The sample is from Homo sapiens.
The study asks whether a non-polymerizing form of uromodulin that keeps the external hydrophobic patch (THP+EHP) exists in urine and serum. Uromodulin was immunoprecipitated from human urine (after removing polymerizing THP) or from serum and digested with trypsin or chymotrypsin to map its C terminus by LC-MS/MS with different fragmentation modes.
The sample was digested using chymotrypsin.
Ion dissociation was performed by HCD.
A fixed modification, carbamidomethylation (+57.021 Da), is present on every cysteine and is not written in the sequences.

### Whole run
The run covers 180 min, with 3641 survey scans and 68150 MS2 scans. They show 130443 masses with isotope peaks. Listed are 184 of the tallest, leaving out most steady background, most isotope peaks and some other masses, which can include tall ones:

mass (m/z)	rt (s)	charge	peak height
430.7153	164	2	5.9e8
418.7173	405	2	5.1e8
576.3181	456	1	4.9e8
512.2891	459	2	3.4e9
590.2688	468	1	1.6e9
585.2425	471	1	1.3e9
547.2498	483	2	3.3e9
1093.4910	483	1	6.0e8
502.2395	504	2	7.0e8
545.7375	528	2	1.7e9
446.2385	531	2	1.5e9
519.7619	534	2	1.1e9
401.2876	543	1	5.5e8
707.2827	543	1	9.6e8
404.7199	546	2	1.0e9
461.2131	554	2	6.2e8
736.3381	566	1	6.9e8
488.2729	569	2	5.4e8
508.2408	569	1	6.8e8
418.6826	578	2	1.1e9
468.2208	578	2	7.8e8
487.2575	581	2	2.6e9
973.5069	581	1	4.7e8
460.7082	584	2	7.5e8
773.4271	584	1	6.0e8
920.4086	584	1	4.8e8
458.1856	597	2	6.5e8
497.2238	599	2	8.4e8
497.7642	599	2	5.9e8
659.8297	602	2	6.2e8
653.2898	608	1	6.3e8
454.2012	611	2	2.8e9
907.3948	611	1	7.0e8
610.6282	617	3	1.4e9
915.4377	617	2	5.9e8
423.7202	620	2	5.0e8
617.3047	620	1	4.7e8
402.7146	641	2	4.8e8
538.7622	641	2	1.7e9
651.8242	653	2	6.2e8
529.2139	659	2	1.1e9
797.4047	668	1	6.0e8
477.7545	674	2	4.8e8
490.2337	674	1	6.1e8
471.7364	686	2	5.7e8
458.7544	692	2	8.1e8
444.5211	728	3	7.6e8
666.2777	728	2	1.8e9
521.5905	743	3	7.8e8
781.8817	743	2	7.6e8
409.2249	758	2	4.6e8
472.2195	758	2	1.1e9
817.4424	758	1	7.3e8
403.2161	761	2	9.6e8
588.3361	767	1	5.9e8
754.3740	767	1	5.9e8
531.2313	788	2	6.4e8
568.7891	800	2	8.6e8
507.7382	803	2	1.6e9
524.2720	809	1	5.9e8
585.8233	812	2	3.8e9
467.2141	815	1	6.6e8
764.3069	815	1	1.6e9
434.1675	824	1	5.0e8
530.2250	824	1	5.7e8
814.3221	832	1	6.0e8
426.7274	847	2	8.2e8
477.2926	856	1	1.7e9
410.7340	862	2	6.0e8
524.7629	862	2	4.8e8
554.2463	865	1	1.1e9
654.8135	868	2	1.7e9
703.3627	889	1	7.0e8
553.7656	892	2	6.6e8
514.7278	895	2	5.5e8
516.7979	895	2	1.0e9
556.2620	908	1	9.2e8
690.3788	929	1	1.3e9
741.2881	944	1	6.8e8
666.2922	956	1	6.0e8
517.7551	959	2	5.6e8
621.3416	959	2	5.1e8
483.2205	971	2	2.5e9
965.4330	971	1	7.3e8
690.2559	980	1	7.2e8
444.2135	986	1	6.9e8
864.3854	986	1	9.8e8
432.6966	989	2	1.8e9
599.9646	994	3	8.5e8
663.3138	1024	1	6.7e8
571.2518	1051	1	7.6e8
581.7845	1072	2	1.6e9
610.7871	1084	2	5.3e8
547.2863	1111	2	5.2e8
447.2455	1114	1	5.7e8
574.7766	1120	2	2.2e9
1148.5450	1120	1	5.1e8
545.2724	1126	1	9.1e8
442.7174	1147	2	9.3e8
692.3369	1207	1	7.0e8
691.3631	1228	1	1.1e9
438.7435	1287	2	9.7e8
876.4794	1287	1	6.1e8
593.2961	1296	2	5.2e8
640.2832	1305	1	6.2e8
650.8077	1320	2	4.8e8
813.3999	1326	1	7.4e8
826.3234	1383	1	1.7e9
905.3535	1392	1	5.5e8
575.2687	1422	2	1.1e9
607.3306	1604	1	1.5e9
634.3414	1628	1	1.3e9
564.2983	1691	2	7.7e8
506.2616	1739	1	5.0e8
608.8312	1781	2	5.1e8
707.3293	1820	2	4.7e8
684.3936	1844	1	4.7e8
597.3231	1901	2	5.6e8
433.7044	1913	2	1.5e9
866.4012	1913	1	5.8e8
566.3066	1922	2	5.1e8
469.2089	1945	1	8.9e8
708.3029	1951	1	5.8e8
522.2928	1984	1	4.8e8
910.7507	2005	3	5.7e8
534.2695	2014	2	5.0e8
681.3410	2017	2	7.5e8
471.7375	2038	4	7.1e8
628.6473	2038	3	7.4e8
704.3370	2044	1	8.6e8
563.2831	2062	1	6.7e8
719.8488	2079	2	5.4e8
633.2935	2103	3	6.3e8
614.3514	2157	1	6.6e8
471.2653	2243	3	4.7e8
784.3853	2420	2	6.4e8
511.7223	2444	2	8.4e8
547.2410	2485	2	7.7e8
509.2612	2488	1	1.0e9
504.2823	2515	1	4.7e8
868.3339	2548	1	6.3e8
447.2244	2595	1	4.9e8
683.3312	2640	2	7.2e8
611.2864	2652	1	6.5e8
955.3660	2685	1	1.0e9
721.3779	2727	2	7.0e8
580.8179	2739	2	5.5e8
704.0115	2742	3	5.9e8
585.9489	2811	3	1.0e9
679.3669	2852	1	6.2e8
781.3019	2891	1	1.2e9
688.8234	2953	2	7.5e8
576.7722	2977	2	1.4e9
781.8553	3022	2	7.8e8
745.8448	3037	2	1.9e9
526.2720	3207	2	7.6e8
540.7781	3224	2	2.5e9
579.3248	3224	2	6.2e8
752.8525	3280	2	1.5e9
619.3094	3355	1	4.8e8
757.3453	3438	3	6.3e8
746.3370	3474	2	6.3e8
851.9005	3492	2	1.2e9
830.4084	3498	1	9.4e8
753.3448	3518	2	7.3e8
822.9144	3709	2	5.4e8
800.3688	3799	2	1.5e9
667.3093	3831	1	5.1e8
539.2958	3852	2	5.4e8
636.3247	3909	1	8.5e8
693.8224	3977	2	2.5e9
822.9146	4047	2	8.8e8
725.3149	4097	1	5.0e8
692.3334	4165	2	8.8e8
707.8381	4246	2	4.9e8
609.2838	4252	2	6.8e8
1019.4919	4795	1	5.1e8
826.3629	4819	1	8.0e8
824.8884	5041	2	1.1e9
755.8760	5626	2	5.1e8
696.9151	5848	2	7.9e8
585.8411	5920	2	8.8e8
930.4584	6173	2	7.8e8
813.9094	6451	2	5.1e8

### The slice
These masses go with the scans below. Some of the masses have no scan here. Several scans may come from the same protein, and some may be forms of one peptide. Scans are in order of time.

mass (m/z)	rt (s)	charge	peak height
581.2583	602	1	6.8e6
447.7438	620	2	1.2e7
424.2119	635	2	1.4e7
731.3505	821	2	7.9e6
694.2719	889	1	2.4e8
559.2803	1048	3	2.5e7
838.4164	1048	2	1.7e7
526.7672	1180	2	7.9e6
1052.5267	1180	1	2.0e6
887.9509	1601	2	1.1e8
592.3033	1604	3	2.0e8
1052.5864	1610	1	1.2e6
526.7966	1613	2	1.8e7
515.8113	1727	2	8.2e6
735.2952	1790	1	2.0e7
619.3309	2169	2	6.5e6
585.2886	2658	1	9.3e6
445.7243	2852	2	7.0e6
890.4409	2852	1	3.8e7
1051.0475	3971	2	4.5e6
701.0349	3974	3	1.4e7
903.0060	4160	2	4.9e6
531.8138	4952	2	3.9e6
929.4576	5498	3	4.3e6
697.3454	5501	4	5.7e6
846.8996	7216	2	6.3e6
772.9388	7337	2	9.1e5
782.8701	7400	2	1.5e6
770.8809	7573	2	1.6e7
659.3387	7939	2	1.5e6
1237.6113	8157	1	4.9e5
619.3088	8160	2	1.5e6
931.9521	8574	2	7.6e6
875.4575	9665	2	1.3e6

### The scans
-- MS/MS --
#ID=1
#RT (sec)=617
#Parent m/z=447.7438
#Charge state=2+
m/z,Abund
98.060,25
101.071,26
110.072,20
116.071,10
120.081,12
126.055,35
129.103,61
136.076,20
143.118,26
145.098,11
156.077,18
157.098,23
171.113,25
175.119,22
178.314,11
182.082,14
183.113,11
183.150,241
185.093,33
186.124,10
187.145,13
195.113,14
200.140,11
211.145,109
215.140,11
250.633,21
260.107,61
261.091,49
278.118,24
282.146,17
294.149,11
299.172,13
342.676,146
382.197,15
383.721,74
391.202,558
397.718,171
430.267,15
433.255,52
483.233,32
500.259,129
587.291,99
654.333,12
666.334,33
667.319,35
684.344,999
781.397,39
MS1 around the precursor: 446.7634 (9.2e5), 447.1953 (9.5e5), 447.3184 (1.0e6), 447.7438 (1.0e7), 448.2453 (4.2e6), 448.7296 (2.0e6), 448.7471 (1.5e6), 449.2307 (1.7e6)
Putative IDs:
- LPPSPNNR	99%
Peak annotations: [(157.098, "int(PS-28)"), (175.119, "y1"), (183.150, "a2"), (185.093, "int(PS)"), (195.113, "int(PP)"), (211.145, "b2"), (250.633, "y4^2"), (282.146, "int(PPS)"), (294.149, "y5^2"), (342.676, "y6^2"), (382.197, "y7-18^2"), (391.202, "y7^2"), (483.233, "y4-17"), (500.259, "y4"), (587.291, "y5"), (666.334, "y6-18"), (667.319, "y6-17"), (684.344, "y6"), (781.397, "y7")]

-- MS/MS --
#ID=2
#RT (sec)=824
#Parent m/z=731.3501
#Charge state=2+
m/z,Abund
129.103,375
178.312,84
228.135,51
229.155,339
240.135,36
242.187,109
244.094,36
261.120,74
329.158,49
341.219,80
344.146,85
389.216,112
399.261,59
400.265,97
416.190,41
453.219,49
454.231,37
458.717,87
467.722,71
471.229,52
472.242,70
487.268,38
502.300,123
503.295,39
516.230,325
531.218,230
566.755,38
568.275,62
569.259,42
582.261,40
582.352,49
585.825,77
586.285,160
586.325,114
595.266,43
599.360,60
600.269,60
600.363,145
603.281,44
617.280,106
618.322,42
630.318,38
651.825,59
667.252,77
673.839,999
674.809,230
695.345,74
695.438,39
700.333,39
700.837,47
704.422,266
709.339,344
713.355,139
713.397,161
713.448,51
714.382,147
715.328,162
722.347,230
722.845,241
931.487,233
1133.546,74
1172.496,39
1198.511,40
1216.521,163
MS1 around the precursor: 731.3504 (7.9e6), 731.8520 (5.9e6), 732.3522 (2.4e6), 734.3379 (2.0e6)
Putative IDs:
- DGRSDTQRDTTPL	99%
Peak annotations: [(229.155, "y2"), (329.158, "b3"), (416.190, "b4"), (458.717, "b8^2"), (516.230, "b9^2"), (531.218, "b5"), (566.755, "b10^2"), (617.280, "b11^2"), (673.839, "y12^2"), (722.347, "p-18^2"), (722.845, "p-17^2"), (931.487, "y8"), (1133.546, "y10"), (1216.521, "b11-17")]

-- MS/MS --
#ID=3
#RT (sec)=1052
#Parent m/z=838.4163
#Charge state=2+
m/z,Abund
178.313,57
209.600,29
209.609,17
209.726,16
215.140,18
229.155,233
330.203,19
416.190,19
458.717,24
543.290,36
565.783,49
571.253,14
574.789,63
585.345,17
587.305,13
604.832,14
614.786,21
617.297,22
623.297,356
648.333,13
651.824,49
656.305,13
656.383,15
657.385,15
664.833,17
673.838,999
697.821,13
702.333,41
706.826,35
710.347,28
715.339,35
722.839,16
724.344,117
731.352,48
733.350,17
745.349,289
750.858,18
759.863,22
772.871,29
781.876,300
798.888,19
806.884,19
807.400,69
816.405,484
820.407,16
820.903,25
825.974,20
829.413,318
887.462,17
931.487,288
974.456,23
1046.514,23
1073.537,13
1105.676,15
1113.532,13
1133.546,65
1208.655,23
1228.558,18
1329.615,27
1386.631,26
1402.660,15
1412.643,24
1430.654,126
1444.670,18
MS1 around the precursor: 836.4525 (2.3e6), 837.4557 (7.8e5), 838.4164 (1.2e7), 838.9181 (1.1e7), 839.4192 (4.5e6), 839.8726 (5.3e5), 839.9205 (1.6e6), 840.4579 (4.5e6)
Relative to scan 2, this peptide measures about 214.13 Da heavier. The peaks in common include that scan's y2, y8, y10 and y12^2. Moved by the same mass, divided by the ion's charge: scan 2's b3 to 543.290 (b5 here), b5 to 745.349 (b7 here), b8^2 to 565.783 (b10^2 here), b9^2 to 623.297 (b11^2 here), b11^2 to 724.344 (b13^2 here).
Putative IDs:
- ITDGRSDTQRDTTPL	99%
Peak annotations: [(215.140, "b2"), (229.155, "y2"), (330.203, "y3"), (416.190, "int(DGRS)"), (543.290, "b5"), (565.783, "b10^2"), (614.786, "b11-17^2"), (623.297, "b11^2"), (664.833, "y12-18^2"), (673.838, "y12^2"), (715.339, "b13-18^2"), (722.839, "y13-17^2"), (724.344, "b13^2"), (731.352, "y13^2"), (745.349, "b7"), (772.871, "b14^2"), (781.876, "y14^2"), (829.413, "p-18^2"), (931.487, "y8"), (974.456, "b9"), (1046.514, "y9"), (1113.532, "b10-17"), (1133.546, "y10"), (1228.558, "b11-17"), (1329.615, "b12-17"), (1430.654, "b13-17"), (1444.670, "y13-17")]

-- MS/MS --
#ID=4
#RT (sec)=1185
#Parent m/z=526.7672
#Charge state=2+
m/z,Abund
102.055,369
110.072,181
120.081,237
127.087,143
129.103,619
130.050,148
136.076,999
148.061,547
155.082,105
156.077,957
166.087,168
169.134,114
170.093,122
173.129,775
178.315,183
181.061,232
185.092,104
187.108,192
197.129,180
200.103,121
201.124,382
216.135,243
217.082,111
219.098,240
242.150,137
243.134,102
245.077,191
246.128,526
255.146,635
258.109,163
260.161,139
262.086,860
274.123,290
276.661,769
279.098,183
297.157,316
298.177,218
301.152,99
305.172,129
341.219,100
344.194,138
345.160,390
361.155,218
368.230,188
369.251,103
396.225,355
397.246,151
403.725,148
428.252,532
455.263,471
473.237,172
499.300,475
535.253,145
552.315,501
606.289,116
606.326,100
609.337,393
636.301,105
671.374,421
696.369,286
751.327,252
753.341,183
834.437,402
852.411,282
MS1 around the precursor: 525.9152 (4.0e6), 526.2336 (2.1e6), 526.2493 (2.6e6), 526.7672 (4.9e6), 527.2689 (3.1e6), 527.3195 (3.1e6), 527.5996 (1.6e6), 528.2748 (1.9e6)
Putative IDs:
- SLVKENYAE	99%
Peak annotations: [(102.055, "Imm-E"), (130.050, "y1-18"), (136.076, "Imm-Y"), (148.061, "y1"), (173.129, "a2"), (201.124, "b2"), (219.098, "y2"), (535.253, "int(KENY)"), (671.374, "b6"), (753.341, "y6"), (834.437, "b7"), (852.411, "y7")]

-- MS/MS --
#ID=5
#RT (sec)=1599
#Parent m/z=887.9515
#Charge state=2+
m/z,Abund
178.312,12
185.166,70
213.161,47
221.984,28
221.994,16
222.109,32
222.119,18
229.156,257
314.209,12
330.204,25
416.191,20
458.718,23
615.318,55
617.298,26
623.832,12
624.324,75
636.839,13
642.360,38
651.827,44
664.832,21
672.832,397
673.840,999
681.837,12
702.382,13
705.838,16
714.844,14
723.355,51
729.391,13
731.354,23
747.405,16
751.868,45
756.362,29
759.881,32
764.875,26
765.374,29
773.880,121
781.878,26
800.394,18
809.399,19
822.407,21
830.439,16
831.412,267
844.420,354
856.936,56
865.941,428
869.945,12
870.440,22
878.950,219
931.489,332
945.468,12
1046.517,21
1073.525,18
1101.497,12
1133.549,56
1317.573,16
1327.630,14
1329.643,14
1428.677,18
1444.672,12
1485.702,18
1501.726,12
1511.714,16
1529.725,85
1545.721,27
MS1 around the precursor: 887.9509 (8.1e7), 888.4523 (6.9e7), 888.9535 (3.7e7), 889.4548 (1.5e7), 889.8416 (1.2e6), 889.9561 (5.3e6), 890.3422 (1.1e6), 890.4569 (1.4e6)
Compared with scan 3, this peptide measures about 99.07 Da heavier. The peaks in common include scan 3's y2, y3, y8, y9, y10, y12^2, y13^2 and y14^2. Moved by the same mass, divided by the ion's charge: scan 3's b2 to 314.209 (b3 here), b5 to 642.360 (b6 here), b7 to 844.420 (b8 here), b9 to 1073.525 (b10 here), b10^2 to 615.318 (b11^2 here).
Putative IDs:
- VITDGRSDTQRDTTPL	99%
Peak annotations: [(185.166, "a2"), (213.161, "b2"), (229.156, "y2"), (314.209, "b3"), (330.204, "y3"), (416.191, "int(DGRS)"), (615.318, "b11^2"), (642.360, "b6"), (664.832, "y12-18^2"), (672.832, "b12^2"), (673.840, "y12^2"), (702.382, "y6"), (714.844, "b13-17^2"), (723.355, "b13^2"), (729.391, "b7"), (731.354, "y13^2"), (764.875, "b14-18^2"), (765.374, "b14-17^2"), (773.880, "b14^2"), (781.878, "y14^2"), (822.407, "b15^2"), (830.439, "y7"), (844.420, "b8"), (878.950, "p-18^2"), (931.489, "y8"), (945.468, "b9"), (1046.517, "y9"), (1073.525, "b10"), (1133.549, "y10"), (1327.630, "b12-17"), (1329.643, "y12-17"), (1428.677, "b13-17"), (1444.672, "y13-17"), (1529.725, "b14-17"), (1545.721, "y14-17")]

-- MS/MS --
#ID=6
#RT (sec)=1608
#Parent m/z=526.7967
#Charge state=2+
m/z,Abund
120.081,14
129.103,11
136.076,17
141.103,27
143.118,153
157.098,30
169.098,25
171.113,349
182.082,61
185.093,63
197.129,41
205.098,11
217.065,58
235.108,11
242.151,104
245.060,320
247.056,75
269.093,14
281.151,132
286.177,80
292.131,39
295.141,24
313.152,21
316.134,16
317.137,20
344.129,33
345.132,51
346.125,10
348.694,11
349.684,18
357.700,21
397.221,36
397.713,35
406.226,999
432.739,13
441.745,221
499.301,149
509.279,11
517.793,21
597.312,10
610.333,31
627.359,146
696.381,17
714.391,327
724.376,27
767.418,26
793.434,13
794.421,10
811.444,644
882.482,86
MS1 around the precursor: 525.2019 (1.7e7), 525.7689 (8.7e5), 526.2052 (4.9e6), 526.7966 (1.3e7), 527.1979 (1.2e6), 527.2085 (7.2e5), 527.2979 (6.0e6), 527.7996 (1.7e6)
Putative IDs:
- GLAPSQGRPGL	99%
Peak annotations: [(141.103, "int(AP-28)"), (143.118, "a2"), (157.098, "int(PS-28)"), (169.098, "int(AP)"), (171.113, "b2"), (185.093, "int(PS)"), (242.151, "b3"), (286.177, "y3"), (295.141, "int(PSQ-18)"), (313.152, "int(PSQ)"), (348.694, "y7-18^2"), (357.700, "y7^2"), (397.221, "y8-18^2"), (397.713, "y8-17^2"), (406.226, "y8^2"), (432.739, "b9^2"), (441.745, "y9^2"), (499.301, "y5"), (517.793, "p-18^2"), (610.333, "y6-17"), (627.359, "y6"), (696.381, "y7-18"), (714.391, "y7"), (767.418, "b8"), (793.434, "y8-18"), (794.421, "y8-17"), (811.444, "y8"), (882.482, "y9")]

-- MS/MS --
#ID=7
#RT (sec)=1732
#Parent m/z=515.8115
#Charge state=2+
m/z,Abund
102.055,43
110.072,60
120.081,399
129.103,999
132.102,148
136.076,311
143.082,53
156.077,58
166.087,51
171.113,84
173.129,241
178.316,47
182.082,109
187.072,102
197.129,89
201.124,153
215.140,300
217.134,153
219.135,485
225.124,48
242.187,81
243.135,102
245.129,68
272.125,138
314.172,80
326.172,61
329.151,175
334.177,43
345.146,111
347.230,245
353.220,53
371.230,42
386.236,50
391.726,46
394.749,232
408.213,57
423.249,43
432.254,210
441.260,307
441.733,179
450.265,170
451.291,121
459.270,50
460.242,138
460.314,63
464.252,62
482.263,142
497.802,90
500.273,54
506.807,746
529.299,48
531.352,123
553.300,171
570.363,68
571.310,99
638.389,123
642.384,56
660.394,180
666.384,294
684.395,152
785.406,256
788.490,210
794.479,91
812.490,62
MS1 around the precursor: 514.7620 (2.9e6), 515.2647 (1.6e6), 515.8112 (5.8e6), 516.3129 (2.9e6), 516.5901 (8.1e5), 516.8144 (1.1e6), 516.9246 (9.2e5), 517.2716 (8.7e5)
Putative IDs:
- ELKEAIKSL	99%
Peak annotations: [(102.055, "a1"), (132.102, "y1"), (201.124, "y2-18"), (215.140, "a2"), (219.135, "y2"), (225.124, "b2-18"), (242.187, "int(LK)"), (243.135, "b2"), (314.172, "int(EAI)"), (347.230, "y3"), (353.220, "b3-18"), (371.230, "b3"), (386.236, "y7-17^2"), (394.749, "y7^2"), (441.260, "b8-18^2"), (450.265, "b8^2"), (451.291, "y8^2"), (460.314, "y4"), (482.263, "b4-18"), (500.273, "b4"), (506.807, "p-18^2"), (531.352, "y5"), (553.300, "b5-18"), (571.310, "b5"), (642.384, "y6-18"), (660.394, "y6"), (666.384, "b6-18"), (684.395, "b6"), (788.490, "y7"), (794.479, "b7-18"), (812.490, "b7")]

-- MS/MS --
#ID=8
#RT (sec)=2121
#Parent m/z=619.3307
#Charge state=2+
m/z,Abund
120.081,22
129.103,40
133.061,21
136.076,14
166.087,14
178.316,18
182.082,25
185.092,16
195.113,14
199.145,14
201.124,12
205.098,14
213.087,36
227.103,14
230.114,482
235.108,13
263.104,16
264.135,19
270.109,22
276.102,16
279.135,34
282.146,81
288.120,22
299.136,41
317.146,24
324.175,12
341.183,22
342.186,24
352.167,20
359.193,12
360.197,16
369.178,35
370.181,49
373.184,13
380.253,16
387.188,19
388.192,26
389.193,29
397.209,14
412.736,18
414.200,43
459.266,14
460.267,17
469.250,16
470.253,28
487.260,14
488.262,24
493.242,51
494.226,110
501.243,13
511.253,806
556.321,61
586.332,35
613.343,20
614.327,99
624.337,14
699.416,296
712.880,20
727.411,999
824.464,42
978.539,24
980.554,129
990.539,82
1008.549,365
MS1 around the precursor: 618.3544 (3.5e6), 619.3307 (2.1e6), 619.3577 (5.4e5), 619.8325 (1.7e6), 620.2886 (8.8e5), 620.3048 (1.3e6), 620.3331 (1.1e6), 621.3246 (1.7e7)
Putative IDs:
- TRDQLLPPSPN	99%
Peak annotations: [(133.061, "y1"), (185.092, "int(PS)"), (195.113, "int(PP)"), (213.087, "y2-17"), (230.114, "y2"), (264.135, "int(PPS-18)"), (282.146, "int(PPS)"), (299.136, "y3-18"), (317.146, "y3"), (373.184, "b3"), (412.736, "b7^2"), (414.200, "y4"), (493.242, "y5-18"), (494.226, "y5-17"), (501.243, "b4"), (511.253, "y5"), (586.332, "a5"), (614.327, "b5"), (624.337, "y6"), (699.416, "a6"), (727.411, "b6"), (824.464, "b7"), (980.554, "a9"), (990.539, "b9-18"), (1008.549, "b9")]

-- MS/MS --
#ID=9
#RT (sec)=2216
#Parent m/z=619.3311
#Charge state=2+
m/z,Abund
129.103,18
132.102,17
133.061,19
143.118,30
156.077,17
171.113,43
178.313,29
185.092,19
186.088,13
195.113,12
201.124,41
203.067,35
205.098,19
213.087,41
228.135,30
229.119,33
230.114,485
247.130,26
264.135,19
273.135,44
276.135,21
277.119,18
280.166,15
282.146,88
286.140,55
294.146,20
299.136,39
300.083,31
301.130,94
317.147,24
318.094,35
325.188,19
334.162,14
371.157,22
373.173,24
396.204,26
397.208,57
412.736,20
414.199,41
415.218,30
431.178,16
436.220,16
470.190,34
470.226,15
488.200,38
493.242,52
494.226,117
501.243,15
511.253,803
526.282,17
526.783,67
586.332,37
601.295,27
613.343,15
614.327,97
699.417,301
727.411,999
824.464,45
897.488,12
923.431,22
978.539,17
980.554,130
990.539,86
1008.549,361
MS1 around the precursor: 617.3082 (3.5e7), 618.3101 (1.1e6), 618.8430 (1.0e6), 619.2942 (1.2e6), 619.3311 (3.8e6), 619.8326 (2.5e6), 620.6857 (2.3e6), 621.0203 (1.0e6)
Same precursor as scan 8, but 2 min later. Shared peaks include that scan's b7, b7^2, b9, y1, y2, y3, y4 and y5.
Putative IDs:
- TRDQLLPPSPN	99%
Peak annotations: [(133.061, "y1"), (185.092, "int(PS)"), (195.113, "int(PP)"), (213.087, "y2-17"), (230.114, "y2"), (264.135, "int(PPS-18)"), (282.146, "int(PPS)"), (299.136, "y3-18"), (317.147, "y3"), (412.736, "b7^2"), (414.199, "y4"), (493.242, "y5-18"), (494.226, "y5-17"), (501.243, "b4"), (511.253, "y5"), (586.332, "a5"), (614.327, "b5"), (699.417, "a6"), (727.411, "b6"), (824.464, "b7"), (980.554, "a9"), (990.539, "b9-18"), (1008.549, "b9")]

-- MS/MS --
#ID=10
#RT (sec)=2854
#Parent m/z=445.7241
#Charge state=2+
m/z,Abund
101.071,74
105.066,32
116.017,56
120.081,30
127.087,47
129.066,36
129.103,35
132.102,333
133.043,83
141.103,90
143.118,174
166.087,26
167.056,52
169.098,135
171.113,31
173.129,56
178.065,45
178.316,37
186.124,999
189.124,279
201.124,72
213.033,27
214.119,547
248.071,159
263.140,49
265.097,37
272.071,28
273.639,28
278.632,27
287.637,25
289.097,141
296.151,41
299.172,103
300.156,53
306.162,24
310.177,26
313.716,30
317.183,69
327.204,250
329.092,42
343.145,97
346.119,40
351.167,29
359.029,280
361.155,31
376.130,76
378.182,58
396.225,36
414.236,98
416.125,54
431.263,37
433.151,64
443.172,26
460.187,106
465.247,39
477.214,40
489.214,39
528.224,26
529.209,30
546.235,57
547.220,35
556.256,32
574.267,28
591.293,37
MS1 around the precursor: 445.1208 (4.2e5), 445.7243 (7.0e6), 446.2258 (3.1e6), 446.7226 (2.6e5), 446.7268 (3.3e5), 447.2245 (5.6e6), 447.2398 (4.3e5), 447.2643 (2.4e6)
Putative IDs:
- NVISCQGL	99%
Peak annotations: [(101.071, "Imm-Q"), (132.102, "y1"), (133.043, "Imm-C(cam)"), (171.113, "y2-18"), (173.129, "int(IS-28)"), (186.124, "a2"), (189.124, "y2"), (201.124, "int(IS)"), (214.119, "b2"), (248.071, "int(SC)"), (289.097, "int(CQ)"), (299.172, "y3-18"), (300.156, "y3-17"), (310.177, "b3-17"), (317.183, "y3"), (327.204, "b3"), (343.145, "int(ISC-18)"), (346.119, "int(CQG)"), (361.155, "int(ISC)"), (376.130, "int(SCQ)"), (396.225, "b4-18"), (414.236, "b4"), (433.151, "int(SCQG)"), (460.187, "y4-17"), (477.214, "y4"), (489.214, "int(ISCQ)"), (546.235, "y5-18"), (547.220, "y5-17"), (556.256, "b5-18"), (574.267, "b5")]

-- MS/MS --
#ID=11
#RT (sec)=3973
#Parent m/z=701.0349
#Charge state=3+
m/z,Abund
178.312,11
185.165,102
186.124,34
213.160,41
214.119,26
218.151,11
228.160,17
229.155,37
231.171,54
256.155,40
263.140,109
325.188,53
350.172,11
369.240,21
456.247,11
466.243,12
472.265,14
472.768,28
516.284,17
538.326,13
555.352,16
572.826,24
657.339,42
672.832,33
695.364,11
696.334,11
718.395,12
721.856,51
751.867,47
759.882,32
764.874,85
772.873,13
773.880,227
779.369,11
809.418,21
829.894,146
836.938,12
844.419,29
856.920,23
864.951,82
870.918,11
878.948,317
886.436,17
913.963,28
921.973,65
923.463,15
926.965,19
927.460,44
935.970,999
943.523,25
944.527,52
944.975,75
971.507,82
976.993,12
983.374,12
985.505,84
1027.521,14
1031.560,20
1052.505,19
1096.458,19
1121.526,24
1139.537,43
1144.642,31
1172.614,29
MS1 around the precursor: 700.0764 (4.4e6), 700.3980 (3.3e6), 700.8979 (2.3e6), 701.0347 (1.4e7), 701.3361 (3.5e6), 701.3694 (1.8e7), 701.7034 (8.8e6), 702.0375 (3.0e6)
Compared with scan 5, this peptide measures about 326.19 Da heavier. Recurring here: that scan's b2, b8, b12^2 and b14^2. Moved by the same mass, divided by the ion's charge: scan 5's b15^2 to 985.505 (b18^2 here), y2 to 555.352 (y5 here), y12^2 to 836.938 (y15^2 here), y14^2 to 944.975 (y17^2 here).
Putative IDs:
- VITDGRSDTQRDTTPLNVL	90%
Peak annotations: [(185.165, "a2"), (186.124, "int(NV-28)"), (213.160, "b2"), (214.119, "int(NV)"), (231.171, "y2"), (325.188, "int(PLN)"), (538.326, "y5-17"), (555.352, "y5"), (672.832, "b12^2"), (695.364, "p-17^3"), (721.856, "y13-17^2"), (764.874, "b14-18^2"), (773.880, "b14^2"), (836.938, "y15^2"), (844.419, "b8"), (878.948, "b16^2"), (926.965, "b17-18^2"), (927.460, "b9-18"), (935.970, "b17^2"), (944.975, "y17^2"), (976.993, "b18-17^2"), (985.505, "b18^2")]

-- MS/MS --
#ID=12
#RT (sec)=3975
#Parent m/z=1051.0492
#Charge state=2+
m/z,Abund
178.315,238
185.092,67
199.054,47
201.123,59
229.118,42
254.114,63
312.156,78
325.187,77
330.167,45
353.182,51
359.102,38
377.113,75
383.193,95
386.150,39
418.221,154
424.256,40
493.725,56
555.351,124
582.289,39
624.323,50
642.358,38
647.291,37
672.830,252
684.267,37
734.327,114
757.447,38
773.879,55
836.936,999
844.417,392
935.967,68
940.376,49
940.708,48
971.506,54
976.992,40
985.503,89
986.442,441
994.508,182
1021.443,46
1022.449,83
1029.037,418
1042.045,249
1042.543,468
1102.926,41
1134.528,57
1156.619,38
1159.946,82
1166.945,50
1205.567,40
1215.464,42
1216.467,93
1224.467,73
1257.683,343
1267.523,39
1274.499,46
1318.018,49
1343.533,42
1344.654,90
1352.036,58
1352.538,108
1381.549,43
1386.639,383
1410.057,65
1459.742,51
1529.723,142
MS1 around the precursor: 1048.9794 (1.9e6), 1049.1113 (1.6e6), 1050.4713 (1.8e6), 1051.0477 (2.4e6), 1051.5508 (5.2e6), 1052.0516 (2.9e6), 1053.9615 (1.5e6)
Same neutral mass as scan 11, in a different charge state and at about the same time. Recurring here: that scan's b8, b12^2, b14^2, b17^2, b18^2, y5 and y15^2.
Putative IDs:
- VITDGRSDTQRDTTPLNVL	90%
Peak annotations: [(312.156, "int(ITD-18)"), (325.187, "int(PLN)"), (330.167, "int(ITD)"), (424.256, "int(PLNV)"), (555.351, "y5"), (642.358, "b6"), (672.830, "b12^2"), (757.447, "y7"), (773.879, "b14^2"), (836.936, "y15^2"), (844.417, "b8"), (935.967, "b17^2"), (976.992, "b18-17^2"), (985.503, "b18^2"), (1042.045, "p-18^2"), (1042.543, "p-17^2"), (1257.683, "y11"), (1344.654, "b12"), (1459.742, "y13"), (1529.723, "b14-17")]

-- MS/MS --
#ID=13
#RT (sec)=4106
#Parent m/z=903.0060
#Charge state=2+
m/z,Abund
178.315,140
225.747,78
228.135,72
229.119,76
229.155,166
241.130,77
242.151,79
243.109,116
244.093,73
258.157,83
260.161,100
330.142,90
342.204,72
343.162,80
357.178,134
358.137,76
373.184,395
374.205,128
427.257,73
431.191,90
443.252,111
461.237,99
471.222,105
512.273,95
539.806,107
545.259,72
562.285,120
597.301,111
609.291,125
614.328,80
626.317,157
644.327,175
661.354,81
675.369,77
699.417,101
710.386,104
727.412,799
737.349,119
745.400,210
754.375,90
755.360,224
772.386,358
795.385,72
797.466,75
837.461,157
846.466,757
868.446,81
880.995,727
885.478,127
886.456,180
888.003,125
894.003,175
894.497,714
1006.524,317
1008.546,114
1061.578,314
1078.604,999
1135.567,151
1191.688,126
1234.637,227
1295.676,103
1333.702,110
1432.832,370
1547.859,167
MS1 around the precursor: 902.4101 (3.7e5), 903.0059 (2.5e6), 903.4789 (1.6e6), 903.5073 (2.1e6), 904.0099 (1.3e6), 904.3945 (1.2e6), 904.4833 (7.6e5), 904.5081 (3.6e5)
Against scan 9, this peptide measures about 567.35 Da heavier. Recurring here: that scan's b5, b6 and b9. Shifted by that mass: scan 9's y2 to 797.466 (y7 here), y5 to 1078.604 (y10 here).
Putative IDs:
- TRDQLLPPSPNNRIAL	99%
Peak annotations: [(241.130, "b2-17"), (242.151, "int(QL)"), (244.093, "int(DQ)"), (258.157, "b2"), (357.178, "int(DQL)"), (373.184, "b3"), (539.806, "y10^2"), (597.301, "b5-17"), (614.328, "b5"), (699.417, "a6"), (710.386, "b6-17"), (727.412, "b6"), (745.400, "b13^2"), (797.466, "y7"), (837.461, "b15^2"), (894.003, "p-18^2"), (894.497, "p-17^2"), (1008.546, "b9"), (1061.578, "y10-17"), (1078.604, "y10"), (1191.688, "y11"), (1333.702, "b12"), (1432.832, "y13"), (1547.859, "y14")]

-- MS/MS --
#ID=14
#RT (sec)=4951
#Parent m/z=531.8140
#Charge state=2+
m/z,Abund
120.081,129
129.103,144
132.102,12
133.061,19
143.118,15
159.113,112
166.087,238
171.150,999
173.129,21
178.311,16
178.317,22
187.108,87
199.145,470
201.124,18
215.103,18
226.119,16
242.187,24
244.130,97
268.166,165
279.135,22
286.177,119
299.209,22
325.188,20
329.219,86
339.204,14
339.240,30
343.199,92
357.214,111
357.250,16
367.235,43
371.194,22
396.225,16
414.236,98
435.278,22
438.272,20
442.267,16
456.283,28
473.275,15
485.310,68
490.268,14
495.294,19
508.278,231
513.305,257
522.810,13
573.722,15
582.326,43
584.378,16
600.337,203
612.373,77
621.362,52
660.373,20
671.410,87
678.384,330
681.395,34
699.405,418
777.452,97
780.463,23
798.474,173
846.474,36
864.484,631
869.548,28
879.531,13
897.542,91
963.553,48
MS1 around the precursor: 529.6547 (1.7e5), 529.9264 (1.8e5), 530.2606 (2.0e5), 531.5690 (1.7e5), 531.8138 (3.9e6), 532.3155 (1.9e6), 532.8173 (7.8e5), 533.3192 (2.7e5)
Putative IDs:
- VVSVGIKDVF	99%
Peak annotations: [(120.081, "Imm-F"), (159.113, "int(VS-28)"), (166.087, "y1"), (171.150, "a2"), (187.108, "int(VS)"), (199.145, "b2"), (215.103, "int(DV)"), (242.187, "int(IK)"), (244.130, "int(KD)"), (268.166, "b3-18"), (286.177, "b3"), (299.209, "int(GIK)"), (343.199, "int(KDV)"), (357.214, "int(IKD)"), (367.235, "b4-18"), (414.236, "int(GIKD)"), (442.267, "b5"), (456.283, "int(IKDV)"), (473.275, "y9-18^2"), (490.268, "y4-18"), (508.278, "y4"), (522.810, "p-18^2"), (621.362, "y5"), (660.373, "y6-18"), (678.384, "y6"), (777.452, "y7"), (780.463, "b8-18"), (798.474, "b8"), (846.474, "y8-18"), (864.484, "y8"), (869.548, "a9"), (879.531, "b9-18"), (897.542, "b9"), (963.553, "y9")]

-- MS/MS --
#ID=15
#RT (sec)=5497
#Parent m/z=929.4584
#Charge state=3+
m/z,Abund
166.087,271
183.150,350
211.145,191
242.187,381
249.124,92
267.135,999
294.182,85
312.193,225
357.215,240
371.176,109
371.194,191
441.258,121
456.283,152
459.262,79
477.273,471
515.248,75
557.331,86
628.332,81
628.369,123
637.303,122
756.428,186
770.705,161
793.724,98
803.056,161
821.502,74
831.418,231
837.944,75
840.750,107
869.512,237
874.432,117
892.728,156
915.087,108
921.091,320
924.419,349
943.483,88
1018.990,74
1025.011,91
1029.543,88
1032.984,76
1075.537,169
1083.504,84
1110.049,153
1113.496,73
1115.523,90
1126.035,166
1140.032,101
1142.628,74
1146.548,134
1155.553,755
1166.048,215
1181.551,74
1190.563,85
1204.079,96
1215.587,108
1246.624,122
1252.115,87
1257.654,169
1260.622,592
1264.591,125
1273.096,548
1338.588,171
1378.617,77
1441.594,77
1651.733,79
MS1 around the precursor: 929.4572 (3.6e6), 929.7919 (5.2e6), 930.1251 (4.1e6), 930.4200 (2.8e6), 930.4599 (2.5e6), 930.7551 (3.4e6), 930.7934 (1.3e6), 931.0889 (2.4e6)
Putative IDs:
- LKN(+0.98)VTAQICIDKKCPDYTCPITF	99%
Peak annotations: [(166.087, "y1"), (183.150, "int(PI-28)"), (211.145, "int(PI)"), (242.187, "b2"), (249.124, "y2-18"), (267.135, "y2"), (294.182, "int(PIT-18)"), (312.193, "int(PIT)"), (357.215, "b3"), (371.176, "int(CPI)"), (456.283, "b4"), (459.262, "y4-18"), (477.273, "y4"), (557.331, "b5"), (628.369, "b6"), (637.303, "y5"), (756.428, "b7"), (869.512, "b8"), (943.483, "b16^2"), (1025.011, "b17^2"), (1029.543, "b9"), (1075.537, "b18^2"), (1113.496, "y9"), (1115.523, "y18^2"), (1142.628, "b10"), (1146.548, "b19-18^2"), (1155.553, "b19^2"), (1166.048, "y19^2"), (1204.079, "b20^2"), (1215.587, "y20^2"), (1252.115, "b21-17^2"), (1257.654, "b11"), (1260.622, "b21^2"), (1264.591, "y21-17^2"), (1273.096, "y21^2")]

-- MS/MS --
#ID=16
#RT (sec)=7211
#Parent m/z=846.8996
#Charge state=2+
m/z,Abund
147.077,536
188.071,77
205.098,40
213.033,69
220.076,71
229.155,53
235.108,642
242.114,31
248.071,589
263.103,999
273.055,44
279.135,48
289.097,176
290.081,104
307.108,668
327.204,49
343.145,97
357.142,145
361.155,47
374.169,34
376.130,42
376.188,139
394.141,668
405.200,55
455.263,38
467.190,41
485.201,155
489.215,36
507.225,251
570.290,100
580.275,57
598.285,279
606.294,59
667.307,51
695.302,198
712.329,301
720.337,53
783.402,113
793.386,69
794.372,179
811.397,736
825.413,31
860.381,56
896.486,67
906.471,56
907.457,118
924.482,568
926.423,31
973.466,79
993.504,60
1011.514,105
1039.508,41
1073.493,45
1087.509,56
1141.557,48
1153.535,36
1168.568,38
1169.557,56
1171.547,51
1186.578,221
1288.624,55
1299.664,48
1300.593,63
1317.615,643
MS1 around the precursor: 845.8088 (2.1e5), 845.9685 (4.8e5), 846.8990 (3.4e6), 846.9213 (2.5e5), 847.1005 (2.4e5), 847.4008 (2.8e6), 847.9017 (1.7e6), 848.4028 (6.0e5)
Putative IDs:
- DFIPGSDQLNVISCQ	99%
Peak annotations: [(147.077, "y1"), (220.076, "int(SC-28)"), (235.108, "a2"), (242.114, "int(PGS)"), (248.071, "int(SC)"), (263.103, "b2"), (289.097, "y2-18"), (290.081, "y2-17"), (307.108, "y2"), (327.204, "int(LNV)"), (343.145, "int(ISC-18)"), (357.142, "int(PGSD)"), (361.155, "int(ISC)"), (376.130, "y3-18"), (376.188, "b3"), (394.141, "y3"), (455.263, "int(QLNV)"), (485.201, "int(PGSDQ)"), (489.215, "y4-18"), (507.225, "y4"), (598.285, "int(PGSDQL)"), (606.294, "y5"), (720.337, "y6"), (860.381, "b8"), (973.466, "b9"), (1087.509, "b10"), (1168.568, "b11-18"), (1169.557, "b11-17"), (1186.578, "b11"), (1299.664, "b12"), (1300.593, "y12-17"), (1317.615, "y12")]

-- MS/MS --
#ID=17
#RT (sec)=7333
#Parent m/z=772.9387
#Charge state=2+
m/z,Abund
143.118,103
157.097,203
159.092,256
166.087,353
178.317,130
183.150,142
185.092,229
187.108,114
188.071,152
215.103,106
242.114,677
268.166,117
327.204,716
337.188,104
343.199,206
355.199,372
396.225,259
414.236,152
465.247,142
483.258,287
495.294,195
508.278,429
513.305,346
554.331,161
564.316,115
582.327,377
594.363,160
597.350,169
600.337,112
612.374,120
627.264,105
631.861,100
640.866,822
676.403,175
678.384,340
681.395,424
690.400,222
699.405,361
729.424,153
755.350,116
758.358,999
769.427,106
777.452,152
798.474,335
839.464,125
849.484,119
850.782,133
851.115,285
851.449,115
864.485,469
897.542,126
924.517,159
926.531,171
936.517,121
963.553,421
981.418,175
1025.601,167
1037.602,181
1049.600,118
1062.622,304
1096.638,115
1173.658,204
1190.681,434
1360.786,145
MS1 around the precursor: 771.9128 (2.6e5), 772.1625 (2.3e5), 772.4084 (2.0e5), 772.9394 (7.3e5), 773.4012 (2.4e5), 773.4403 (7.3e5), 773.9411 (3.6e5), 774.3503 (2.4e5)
Relative to scan 14, the neutral mass is about 482.25 Da heavier. Shared peaks include scan 14's y1, y4, y6, y7, y8 and y9. Moved by the same mass: scan 14's b2 to 681.395 (b7 here), b5 to 924.517 (b10 here).
Putative IDs:
- SPGIQVVSVGIKDVF	99%
Peak annotations: [(157.097, "a2"), (166.087, "y1"), (185.092, "b2"), (187.108, "int(VS)"), (215.103, "int(DV)"), (242.114, "b3"), (268.166, "int(PGI)"), (327.204, "a4"), (337.188, "b4-18"), (343.199, "int(KDV)"), (355.199, "b4"), (396.225, "int(PGIQ)"), (414.236, "int(QVVS)"), (465.247, "b5-18"), (483.258, "b5"), (495.294, "int(PGIQV)"), (508.278, "y4"), (554.331, "a6"), (564.316, "b6-18"), (582.327, "b6"), (594.363, "int(PGIQVV)"), (631.861, "b13-18^2"), (640.866, "b13^2"), (678.384, "y6"), (681.395, "b7"), (690.400, "b14^2"), (729.424, "y14^2"), (777.452, "y7"), (849.484, "b9-18"), (864.485, "y8"), (924.517, "b10"), (963.553, "y9"), (1037.602, "b11"), (1062.622, "y10"), (1173.658, "y11-17"), (1190.681, "y11"), (1360.786, "y13")]

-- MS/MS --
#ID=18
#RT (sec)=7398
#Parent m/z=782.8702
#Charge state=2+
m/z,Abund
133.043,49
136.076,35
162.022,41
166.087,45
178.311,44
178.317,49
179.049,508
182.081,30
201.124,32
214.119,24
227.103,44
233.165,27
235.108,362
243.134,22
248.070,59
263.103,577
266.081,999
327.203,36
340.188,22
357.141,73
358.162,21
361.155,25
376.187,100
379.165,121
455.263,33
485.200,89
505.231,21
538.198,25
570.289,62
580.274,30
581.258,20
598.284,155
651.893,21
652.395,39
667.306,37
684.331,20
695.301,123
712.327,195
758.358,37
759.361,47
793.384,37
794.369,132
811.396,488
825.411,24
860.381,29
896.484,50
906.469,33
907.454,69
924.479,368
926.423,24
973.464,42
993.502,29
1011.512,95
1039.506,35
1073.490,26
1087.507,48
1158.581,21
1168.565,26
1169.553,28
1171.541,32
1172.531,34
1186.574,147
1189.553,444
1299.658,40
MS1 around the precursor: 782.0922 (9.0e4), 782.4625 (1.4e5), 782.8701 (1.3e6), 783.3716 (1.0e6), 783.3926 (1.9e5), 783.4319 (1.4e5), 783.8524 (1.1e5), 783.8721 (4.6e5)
Relative to scan 16, the neutral mass is about 128.06 Da lighter. Recurring here: that scan's b2, b3, b8, b9, b10, b11 and b12. Moved by the same mass: that scan's y2 to 179.049 (y1 here), y3 to 266.081 (y2 here), y4 to 379.165 (y3 here), y12 to 1189.553 (y11 here).
Putative IDs:
- DFIPGSDQLNVISC	99%
Peak annotations: [(133.043, "Imm-C(cam)"), (179.049, "y1"), (201.124, "int(IS)"), (214.119, "int(NV)"), (235.108, "a2"), (248.070, "y2-18"), (263.103, "b2"), (266.081, "y2"), (327.203, "int(LNV)"), (357.141, "int(PGSD)"), (361.155, "y3-18"), (376.187, "b3"), (379.165, "y3"), (455.263, "int(QLNV)"), (485.200, "int(PGSDQ)"), (598.284, "int(PGSDQL)"), (860.381, "b8"), (973.464, "b9"), (1087.507, "b10"), (1158.581, "a11"), (1168.565, "b11-18"), (1169.553, "b11-17"), (1171.541, "y11-18"), (1172.531, "y11-17"), (1186.574, "b11"), (1189.553, "y11"), (1299.658, "b12")]

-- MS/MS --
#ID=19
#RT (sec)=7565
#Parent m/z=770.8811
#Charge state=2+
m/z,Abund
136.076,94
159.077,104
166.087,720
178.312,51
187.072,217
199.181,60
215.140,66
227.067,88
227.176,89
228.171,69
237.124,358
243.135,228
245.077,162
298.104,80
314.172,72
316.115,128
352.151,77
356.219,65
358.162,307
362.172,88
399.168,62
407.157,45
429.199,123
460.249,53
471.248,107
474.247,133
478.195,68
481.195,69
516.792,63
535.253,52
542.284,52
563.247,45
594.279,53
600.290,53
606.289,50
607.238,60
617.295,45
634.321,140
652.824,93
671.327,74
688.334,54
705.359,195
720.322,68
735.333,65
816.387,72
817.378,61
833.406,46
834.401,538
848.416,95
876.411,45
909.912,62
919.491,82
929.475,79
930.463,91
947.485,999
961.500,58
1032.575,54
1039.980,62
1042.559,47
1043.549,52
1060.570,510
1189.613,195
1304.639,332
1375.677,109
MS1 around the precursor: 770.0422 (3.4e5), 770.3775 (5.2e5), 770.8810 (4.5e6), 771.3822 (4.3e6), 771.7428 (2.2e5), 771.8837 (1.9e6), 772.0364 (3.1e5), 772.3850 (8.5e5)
Putative IDs:
- VKENYAELLEDAF	99%
Peak annotations: [(136.076, "Imm-Y"), (159.077, "int(DA-28)"), (166.087, "y1"), (187.072, "int(DA)"), (199.181, "int(LL-28)"), (215.140, "int(EL-28)"), (227.067, "int(ED-18)"), (227.176, "int(LL)"), (228.171, "b2"), (237.124, "y2"), (243.135, "int(EL)"), (245.077, "int(ED)"), (298.104, "int(EDA-18)"), (314.172, "int(AEL)"), (316.115, "int(EDA)"), (352.151, "y3"), (356.219, "int(ELL)"), (358.162, "int(LED)"), (407.157, "int(ENY)"), (429.199, "int(LEDA)"), (471.248, "int(LLED)"), (474.247, "b8^2"), (478.195, "int(ENYA)"), (481.195, "y4"), (535.253, "int(KENY)"), (594.279, "y5"), (617.295, "b5-17"), (634.321, "b5"), (652.824, "b11^2"), (705.359, "b6"), (816.387, "b7-18"), (817.378, "b7-17"), (834.401, "b7"), (919.491, "a8"), (929.475, "b8-18"), (930.463, "b8-17"), (947.485, "b8"), (1032.575, "a9"), (1042.559, "b9-18"), (1043.549, "b9-17"), (1060.570, "b9"), (1189.613, "b10"), (1304.639, "b11"), (1375.677, "b12")]

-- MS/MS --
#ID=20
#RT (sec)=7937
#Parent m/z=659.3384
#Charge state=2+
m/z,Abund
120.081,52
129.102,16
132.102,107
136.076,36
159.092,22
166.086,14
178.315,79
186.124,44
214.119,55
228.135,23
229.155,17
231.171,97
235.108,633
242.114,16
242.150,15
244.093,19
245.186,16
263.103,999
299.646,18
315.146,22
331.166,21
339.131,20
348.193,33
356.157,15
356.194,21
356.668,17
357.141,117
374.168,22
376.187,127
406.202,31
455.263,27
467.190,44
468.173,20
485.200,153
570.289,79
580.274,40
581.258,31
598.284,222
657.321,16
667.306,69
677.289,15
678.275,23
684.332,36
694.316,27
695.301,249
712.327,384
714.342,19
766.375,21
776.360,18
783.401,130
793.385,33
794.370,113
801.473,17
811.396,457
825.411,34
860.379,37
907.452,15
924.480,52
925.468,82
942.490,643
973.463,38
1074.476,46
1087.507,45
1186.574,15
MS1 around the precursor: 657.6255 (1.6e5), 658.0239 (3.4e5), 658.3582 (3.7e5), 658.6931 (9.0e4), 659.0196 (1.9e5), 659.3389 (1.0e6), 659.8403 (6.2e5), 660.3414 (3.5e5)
Against scan 18, this peptide measures about 247.06 Da lighter. Recurring here: that scan's b2, b3, b8, b9, b10 and b11. Moved by the same mass: that scan's y3 to 132.102 (y1 here), y11 to 942.490 (y9 here).
Putative IDs:
- DFIPGSDQLNVI	99%
Peak annotations: [(120.081, "Imm-F"), (132.102, "y1"), (186.124, "int(NV-28)"), (214.119, "int(NV)"), (228.135, "int(LN)"), (231.171, "y2"), (235.108, "a2"), (242.114, "int(PGS)"), (242.150, "int(QL)"), (244.093, "int(DQ)"), (263.103, "b2"), (348.193, "a3"), (356.194, "int(QLN)"), (357.141, "int(PGSD)"), (376.187, "b3"), (455.263, "int(QLNV)"), (485.200, "int(PGSDQ)"), (598.284, "int(PGSDQL)"), (860.379, "b8"), (924.480, "y9-18"), (925.468, "y9-17"), (942.490, "y9"), (973.463, "b9"), (1087.507, "b10"), (1186.574, "b11")]

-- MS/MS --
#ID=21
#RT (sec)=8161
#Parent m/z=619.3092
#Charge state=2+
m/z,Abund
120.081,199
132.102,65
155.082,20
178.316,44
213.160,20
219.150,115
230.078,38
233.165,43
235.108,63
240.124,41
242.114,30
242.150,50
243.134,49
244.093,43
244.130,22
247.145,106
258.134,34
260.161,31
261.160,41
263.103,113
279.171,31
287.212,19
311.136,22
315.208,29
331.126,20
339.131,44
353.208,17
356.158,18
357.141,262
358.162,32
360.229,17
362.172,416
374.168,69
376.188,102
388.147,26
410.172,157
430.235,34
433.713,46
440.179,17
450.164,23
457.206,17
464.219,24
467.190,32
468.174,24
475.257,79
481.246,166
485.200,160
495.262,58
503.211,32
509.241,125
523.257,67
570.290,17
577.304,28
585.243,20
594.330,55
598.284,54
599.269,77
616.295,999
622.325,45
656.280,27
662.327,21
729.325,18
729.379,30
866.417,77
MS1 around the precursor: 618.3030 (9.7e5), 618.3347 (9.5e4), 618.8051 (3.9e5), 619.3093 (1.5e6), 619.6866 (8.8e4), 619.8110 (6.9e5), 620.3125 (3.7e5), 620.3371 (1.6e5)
Putative IDs:
- VFDFIPGSDQL	99%
Peak annotations: [(120.081, "Imm-F"), (132.102, "y1"), (155.082, "int(PG)"), (219.150, "a2"), (233.165, "int(FI-28)"), (235.108, "int(FD-28)"), (242.114, "int(PGS)"), (242.150, "y2-18"), (243.134, "y2-17"), (244.093, "int(DQ)"), (247.145, "b2"), (260.161, "y2"), (261.160, "int(FI)"), (263.103, "int(FD)"), (331.126, "int(SDQ)"), (357.141, "int(PGSD)"), (358.162, "y3-17"), (362.172, "b3"), (376.188, "int(DFI)"), (388.147, "int(GSDQ)"), (410.172, "int(FDF)"), (481.246, "a4"), (485.200, "int(PGSDQ)"), (509.241, "b4"), (523.257, "int(FDFI)"), (594.330, "a5"), (598.284, "y6-18"), (599.269, "y6-17"), (616.295, "y6"), (622.325, "b5"), (729.379, "y7")]

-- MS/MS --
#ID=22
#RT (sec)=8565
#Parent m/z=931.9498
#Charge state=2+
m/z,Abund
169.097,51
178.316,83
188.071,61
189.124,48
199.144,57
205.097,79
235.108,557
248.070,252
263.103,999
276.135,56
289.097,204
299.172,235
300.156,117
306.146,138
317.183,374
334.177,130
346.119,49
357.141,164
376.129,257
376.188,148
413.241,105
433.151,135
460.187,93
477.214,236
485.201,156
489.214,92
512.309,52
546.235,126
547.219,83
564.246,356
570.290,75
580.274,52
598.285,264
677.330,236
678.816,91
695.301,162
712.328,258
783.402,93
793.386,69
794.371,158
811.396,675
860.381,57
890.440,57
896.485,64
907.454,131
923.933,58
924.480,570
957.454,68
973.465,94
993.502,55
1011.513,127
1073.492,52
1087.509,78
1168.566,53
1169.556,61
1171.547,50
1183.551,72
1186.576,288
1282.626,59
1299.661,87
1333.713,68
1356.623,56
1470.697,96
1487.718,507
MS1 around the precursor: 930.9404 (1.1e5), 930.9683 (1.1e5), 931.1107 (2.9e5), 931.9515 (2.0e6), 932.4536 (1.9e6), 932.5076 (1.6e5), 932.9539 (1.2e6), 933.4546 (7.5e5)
Relative to scan 16, the neutral mass is about 170.10 Da heavier. Recurring here: that scan's b2, b3, b8, b9, b10, b11 and b12. Shifted by that mass: scan 16's y1 to 317.183 (y3 here), y2 to 477.214 (y4 here), y3 to 564.246 (y5 here), y4 to 677.330 (y6 here), y6 to 890.440 (y8 here).
Putative IDs:
- DFIPGSDQLNVISCQGL	99%
Peak annotations: [(189.124, "y2"), (235.108, "a2"), (248.070, "int(SC)"), (263.103, "b2"), (289.097, "int(CQ)"), (299.172, "y3-18"), (300.156, "y3-17"), (317.183, "y3"), (346.119, "int(CQG)"), (357.141, "int(PGSD)"), (376.129, "int(SCQ)"), (376.188, "b3"), (433.151, "int(SCQG)"), (460.187, "y4-17"), (477.214, "y4"), (485.201, "int(PGSDQ)"), (489.214, "int(ISCQ)"), (546.235, "y5-18"), (547.219, "y5-17"), (564.246, "y5"), (598.285, "int(PGSDQL)"), (677.330, "y6"), (860.381, "b8"), (890.440, "y8"), (973.465, "b9"), (1087.509, "b10"), (1168.566, "b11-18"), (1169.556, "b11-17"), (1186.576, "b11"), (1282.626, "b12-17"), (1299.661, "b12"), (1470.697, "y14-17"), (1487.718, "y14")]

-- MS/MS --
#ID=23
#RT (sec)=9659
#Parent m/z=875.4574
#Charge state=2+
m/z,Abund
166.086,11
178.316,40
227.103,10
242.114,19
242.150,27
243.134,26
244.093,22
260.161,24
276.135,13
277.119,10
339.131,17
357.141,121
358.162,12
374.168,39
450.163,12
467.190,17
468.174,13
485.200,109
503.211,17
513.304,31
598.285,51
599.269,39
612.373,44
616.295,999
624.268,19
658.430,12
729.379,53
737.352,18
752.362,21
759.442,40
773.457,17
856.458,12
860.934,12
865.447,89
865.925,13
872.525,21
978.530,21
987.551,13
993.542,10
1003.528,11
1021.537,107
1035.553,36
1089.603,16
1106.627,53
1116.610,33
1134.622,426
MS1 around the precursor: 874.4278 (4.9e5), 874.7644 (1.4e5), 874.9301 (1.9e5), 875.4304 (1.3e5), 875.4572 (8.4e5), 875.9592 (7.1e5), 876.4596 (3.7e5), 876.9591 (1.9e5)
Against scan 21, the neutral mass is about 512.30 Da heavier. Shared peaks include that scan's y2, y6 and y7. Shifted by that mass: that scan's b2 to 759.442 (b7 here), b4 to 1021.537 (b9 here), b5 to 1134.622 (b10 here).
Putative IDs:
- VGIKDVFDFIPGSDQL	90%
Peak annotations: [(242.114, "int(PGS)"), (242.150, "y2-18"), (243.134, "y2-17"), (244.093, "int(DQ)"), (260.161, "y2"), (357.141, "int(PGSD)"), (358.162, "y3-17"), (485.200, "int(PGSDQ)"), (513.304, "b5"), (598.285, "y6-18"), (599.269, "y6-17"), (612.373, "b6"), (616.295, "y6"), (729.379, "y7"), (759.442, "b7"), (856.458, "b8-18"), (993.542, "a9"), (1003.528, "b9-18"), (1021.537, "b9"), (1106.627, "a10"), (1116.610, "b10-18"), (1134.622, "b10")]

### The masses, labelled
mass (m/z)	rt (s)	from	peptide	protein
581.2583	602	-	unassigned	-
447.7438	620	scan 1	LPPSPNNR	COL6A1
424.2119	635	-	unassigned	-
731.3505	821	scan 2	DGRSDTQRDTTPL	COL6A1
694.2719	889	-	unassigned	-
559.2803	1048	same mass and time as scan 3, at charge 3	ITDGRSDTQRDTTPL	COL6A1
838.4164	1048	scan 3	ITDGRSDTQRDTTPL	COL6A1
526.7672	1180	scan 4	SLVKENYAE	COL6A1
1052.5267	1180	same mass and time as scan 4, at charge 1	SLVKENYAE	COL6A1
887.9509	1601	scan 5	VITDGRSDTQRDTTPL	COL6A1
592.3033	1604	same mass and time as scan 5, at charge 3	VITDGRSDTQRDTTPL	COL6A1
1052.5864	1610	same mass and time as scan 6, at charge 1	GLAPSQGRPGL	COL6A1
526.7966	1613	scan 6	GLAPSQGRPGL	COL6A1
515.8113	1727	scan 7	ELKEAIKSL	COL6A1
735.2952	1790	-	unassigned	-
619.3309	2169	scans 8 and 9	TRDQLLPPSPN	COL6A1
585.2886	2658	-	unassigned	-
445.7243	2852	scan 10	NVISCQGL	COL6A1
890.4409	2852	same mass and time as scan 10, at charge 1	NVISCQGL	COL6A1
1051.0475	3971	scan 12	VITDGRSDTQRDTTPLNVL	COL6A1
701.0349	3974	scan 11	VITDGRSDTQRDTTPLNVL	COL6A1
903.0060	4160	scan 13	TRDQLLPPSPNNRIAL	COL6A1
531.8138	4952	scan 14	VVSVGIKDVF	COL6A1
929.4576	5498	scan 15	LKN(+0.98)VTAQICIDKKCPDYTCPITF	COL6A1
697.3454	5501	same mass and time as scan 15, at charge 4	LKN(+0.98)VTAQICIDKKCPDYTCPITF	COL6A1
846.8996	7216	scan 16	DFIPGSDQLNVISCQ	COL6A1
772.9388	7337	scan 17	SPGIQVVSVGIKDVF	COL6A1
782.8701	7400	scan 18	DFIPGSDQLNVISC	COL6A1
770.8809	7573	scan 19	VKENYAELLEDAF	COL6A1
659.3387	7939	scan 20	DFIPGSDQLNVI	COL6A1
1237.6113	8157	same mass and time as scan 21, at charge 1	VFDFIPGSDQL	COL6A1
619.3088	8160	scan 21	VFDFIPGSDQL	COL6A1
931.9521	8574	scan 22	DFIPGSDQLNVISCQGL	COL6A1
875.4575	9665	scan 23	VGIKDVFDFIPGSDQL	COL6A1

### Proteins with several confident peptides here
- Scans 1, 2, 3, 4, 5, 6, 7, 8, 9, 10, 11, 12, 13, 14, 15, 16, 17, 18, 19, 20, 21, 22 and 23: 21 peptides of Collagen alpha-1(VI) chain (COL6A1, P12109). These scans cover residues 686-694, 710-744 and 746-824 of its 1028 residues.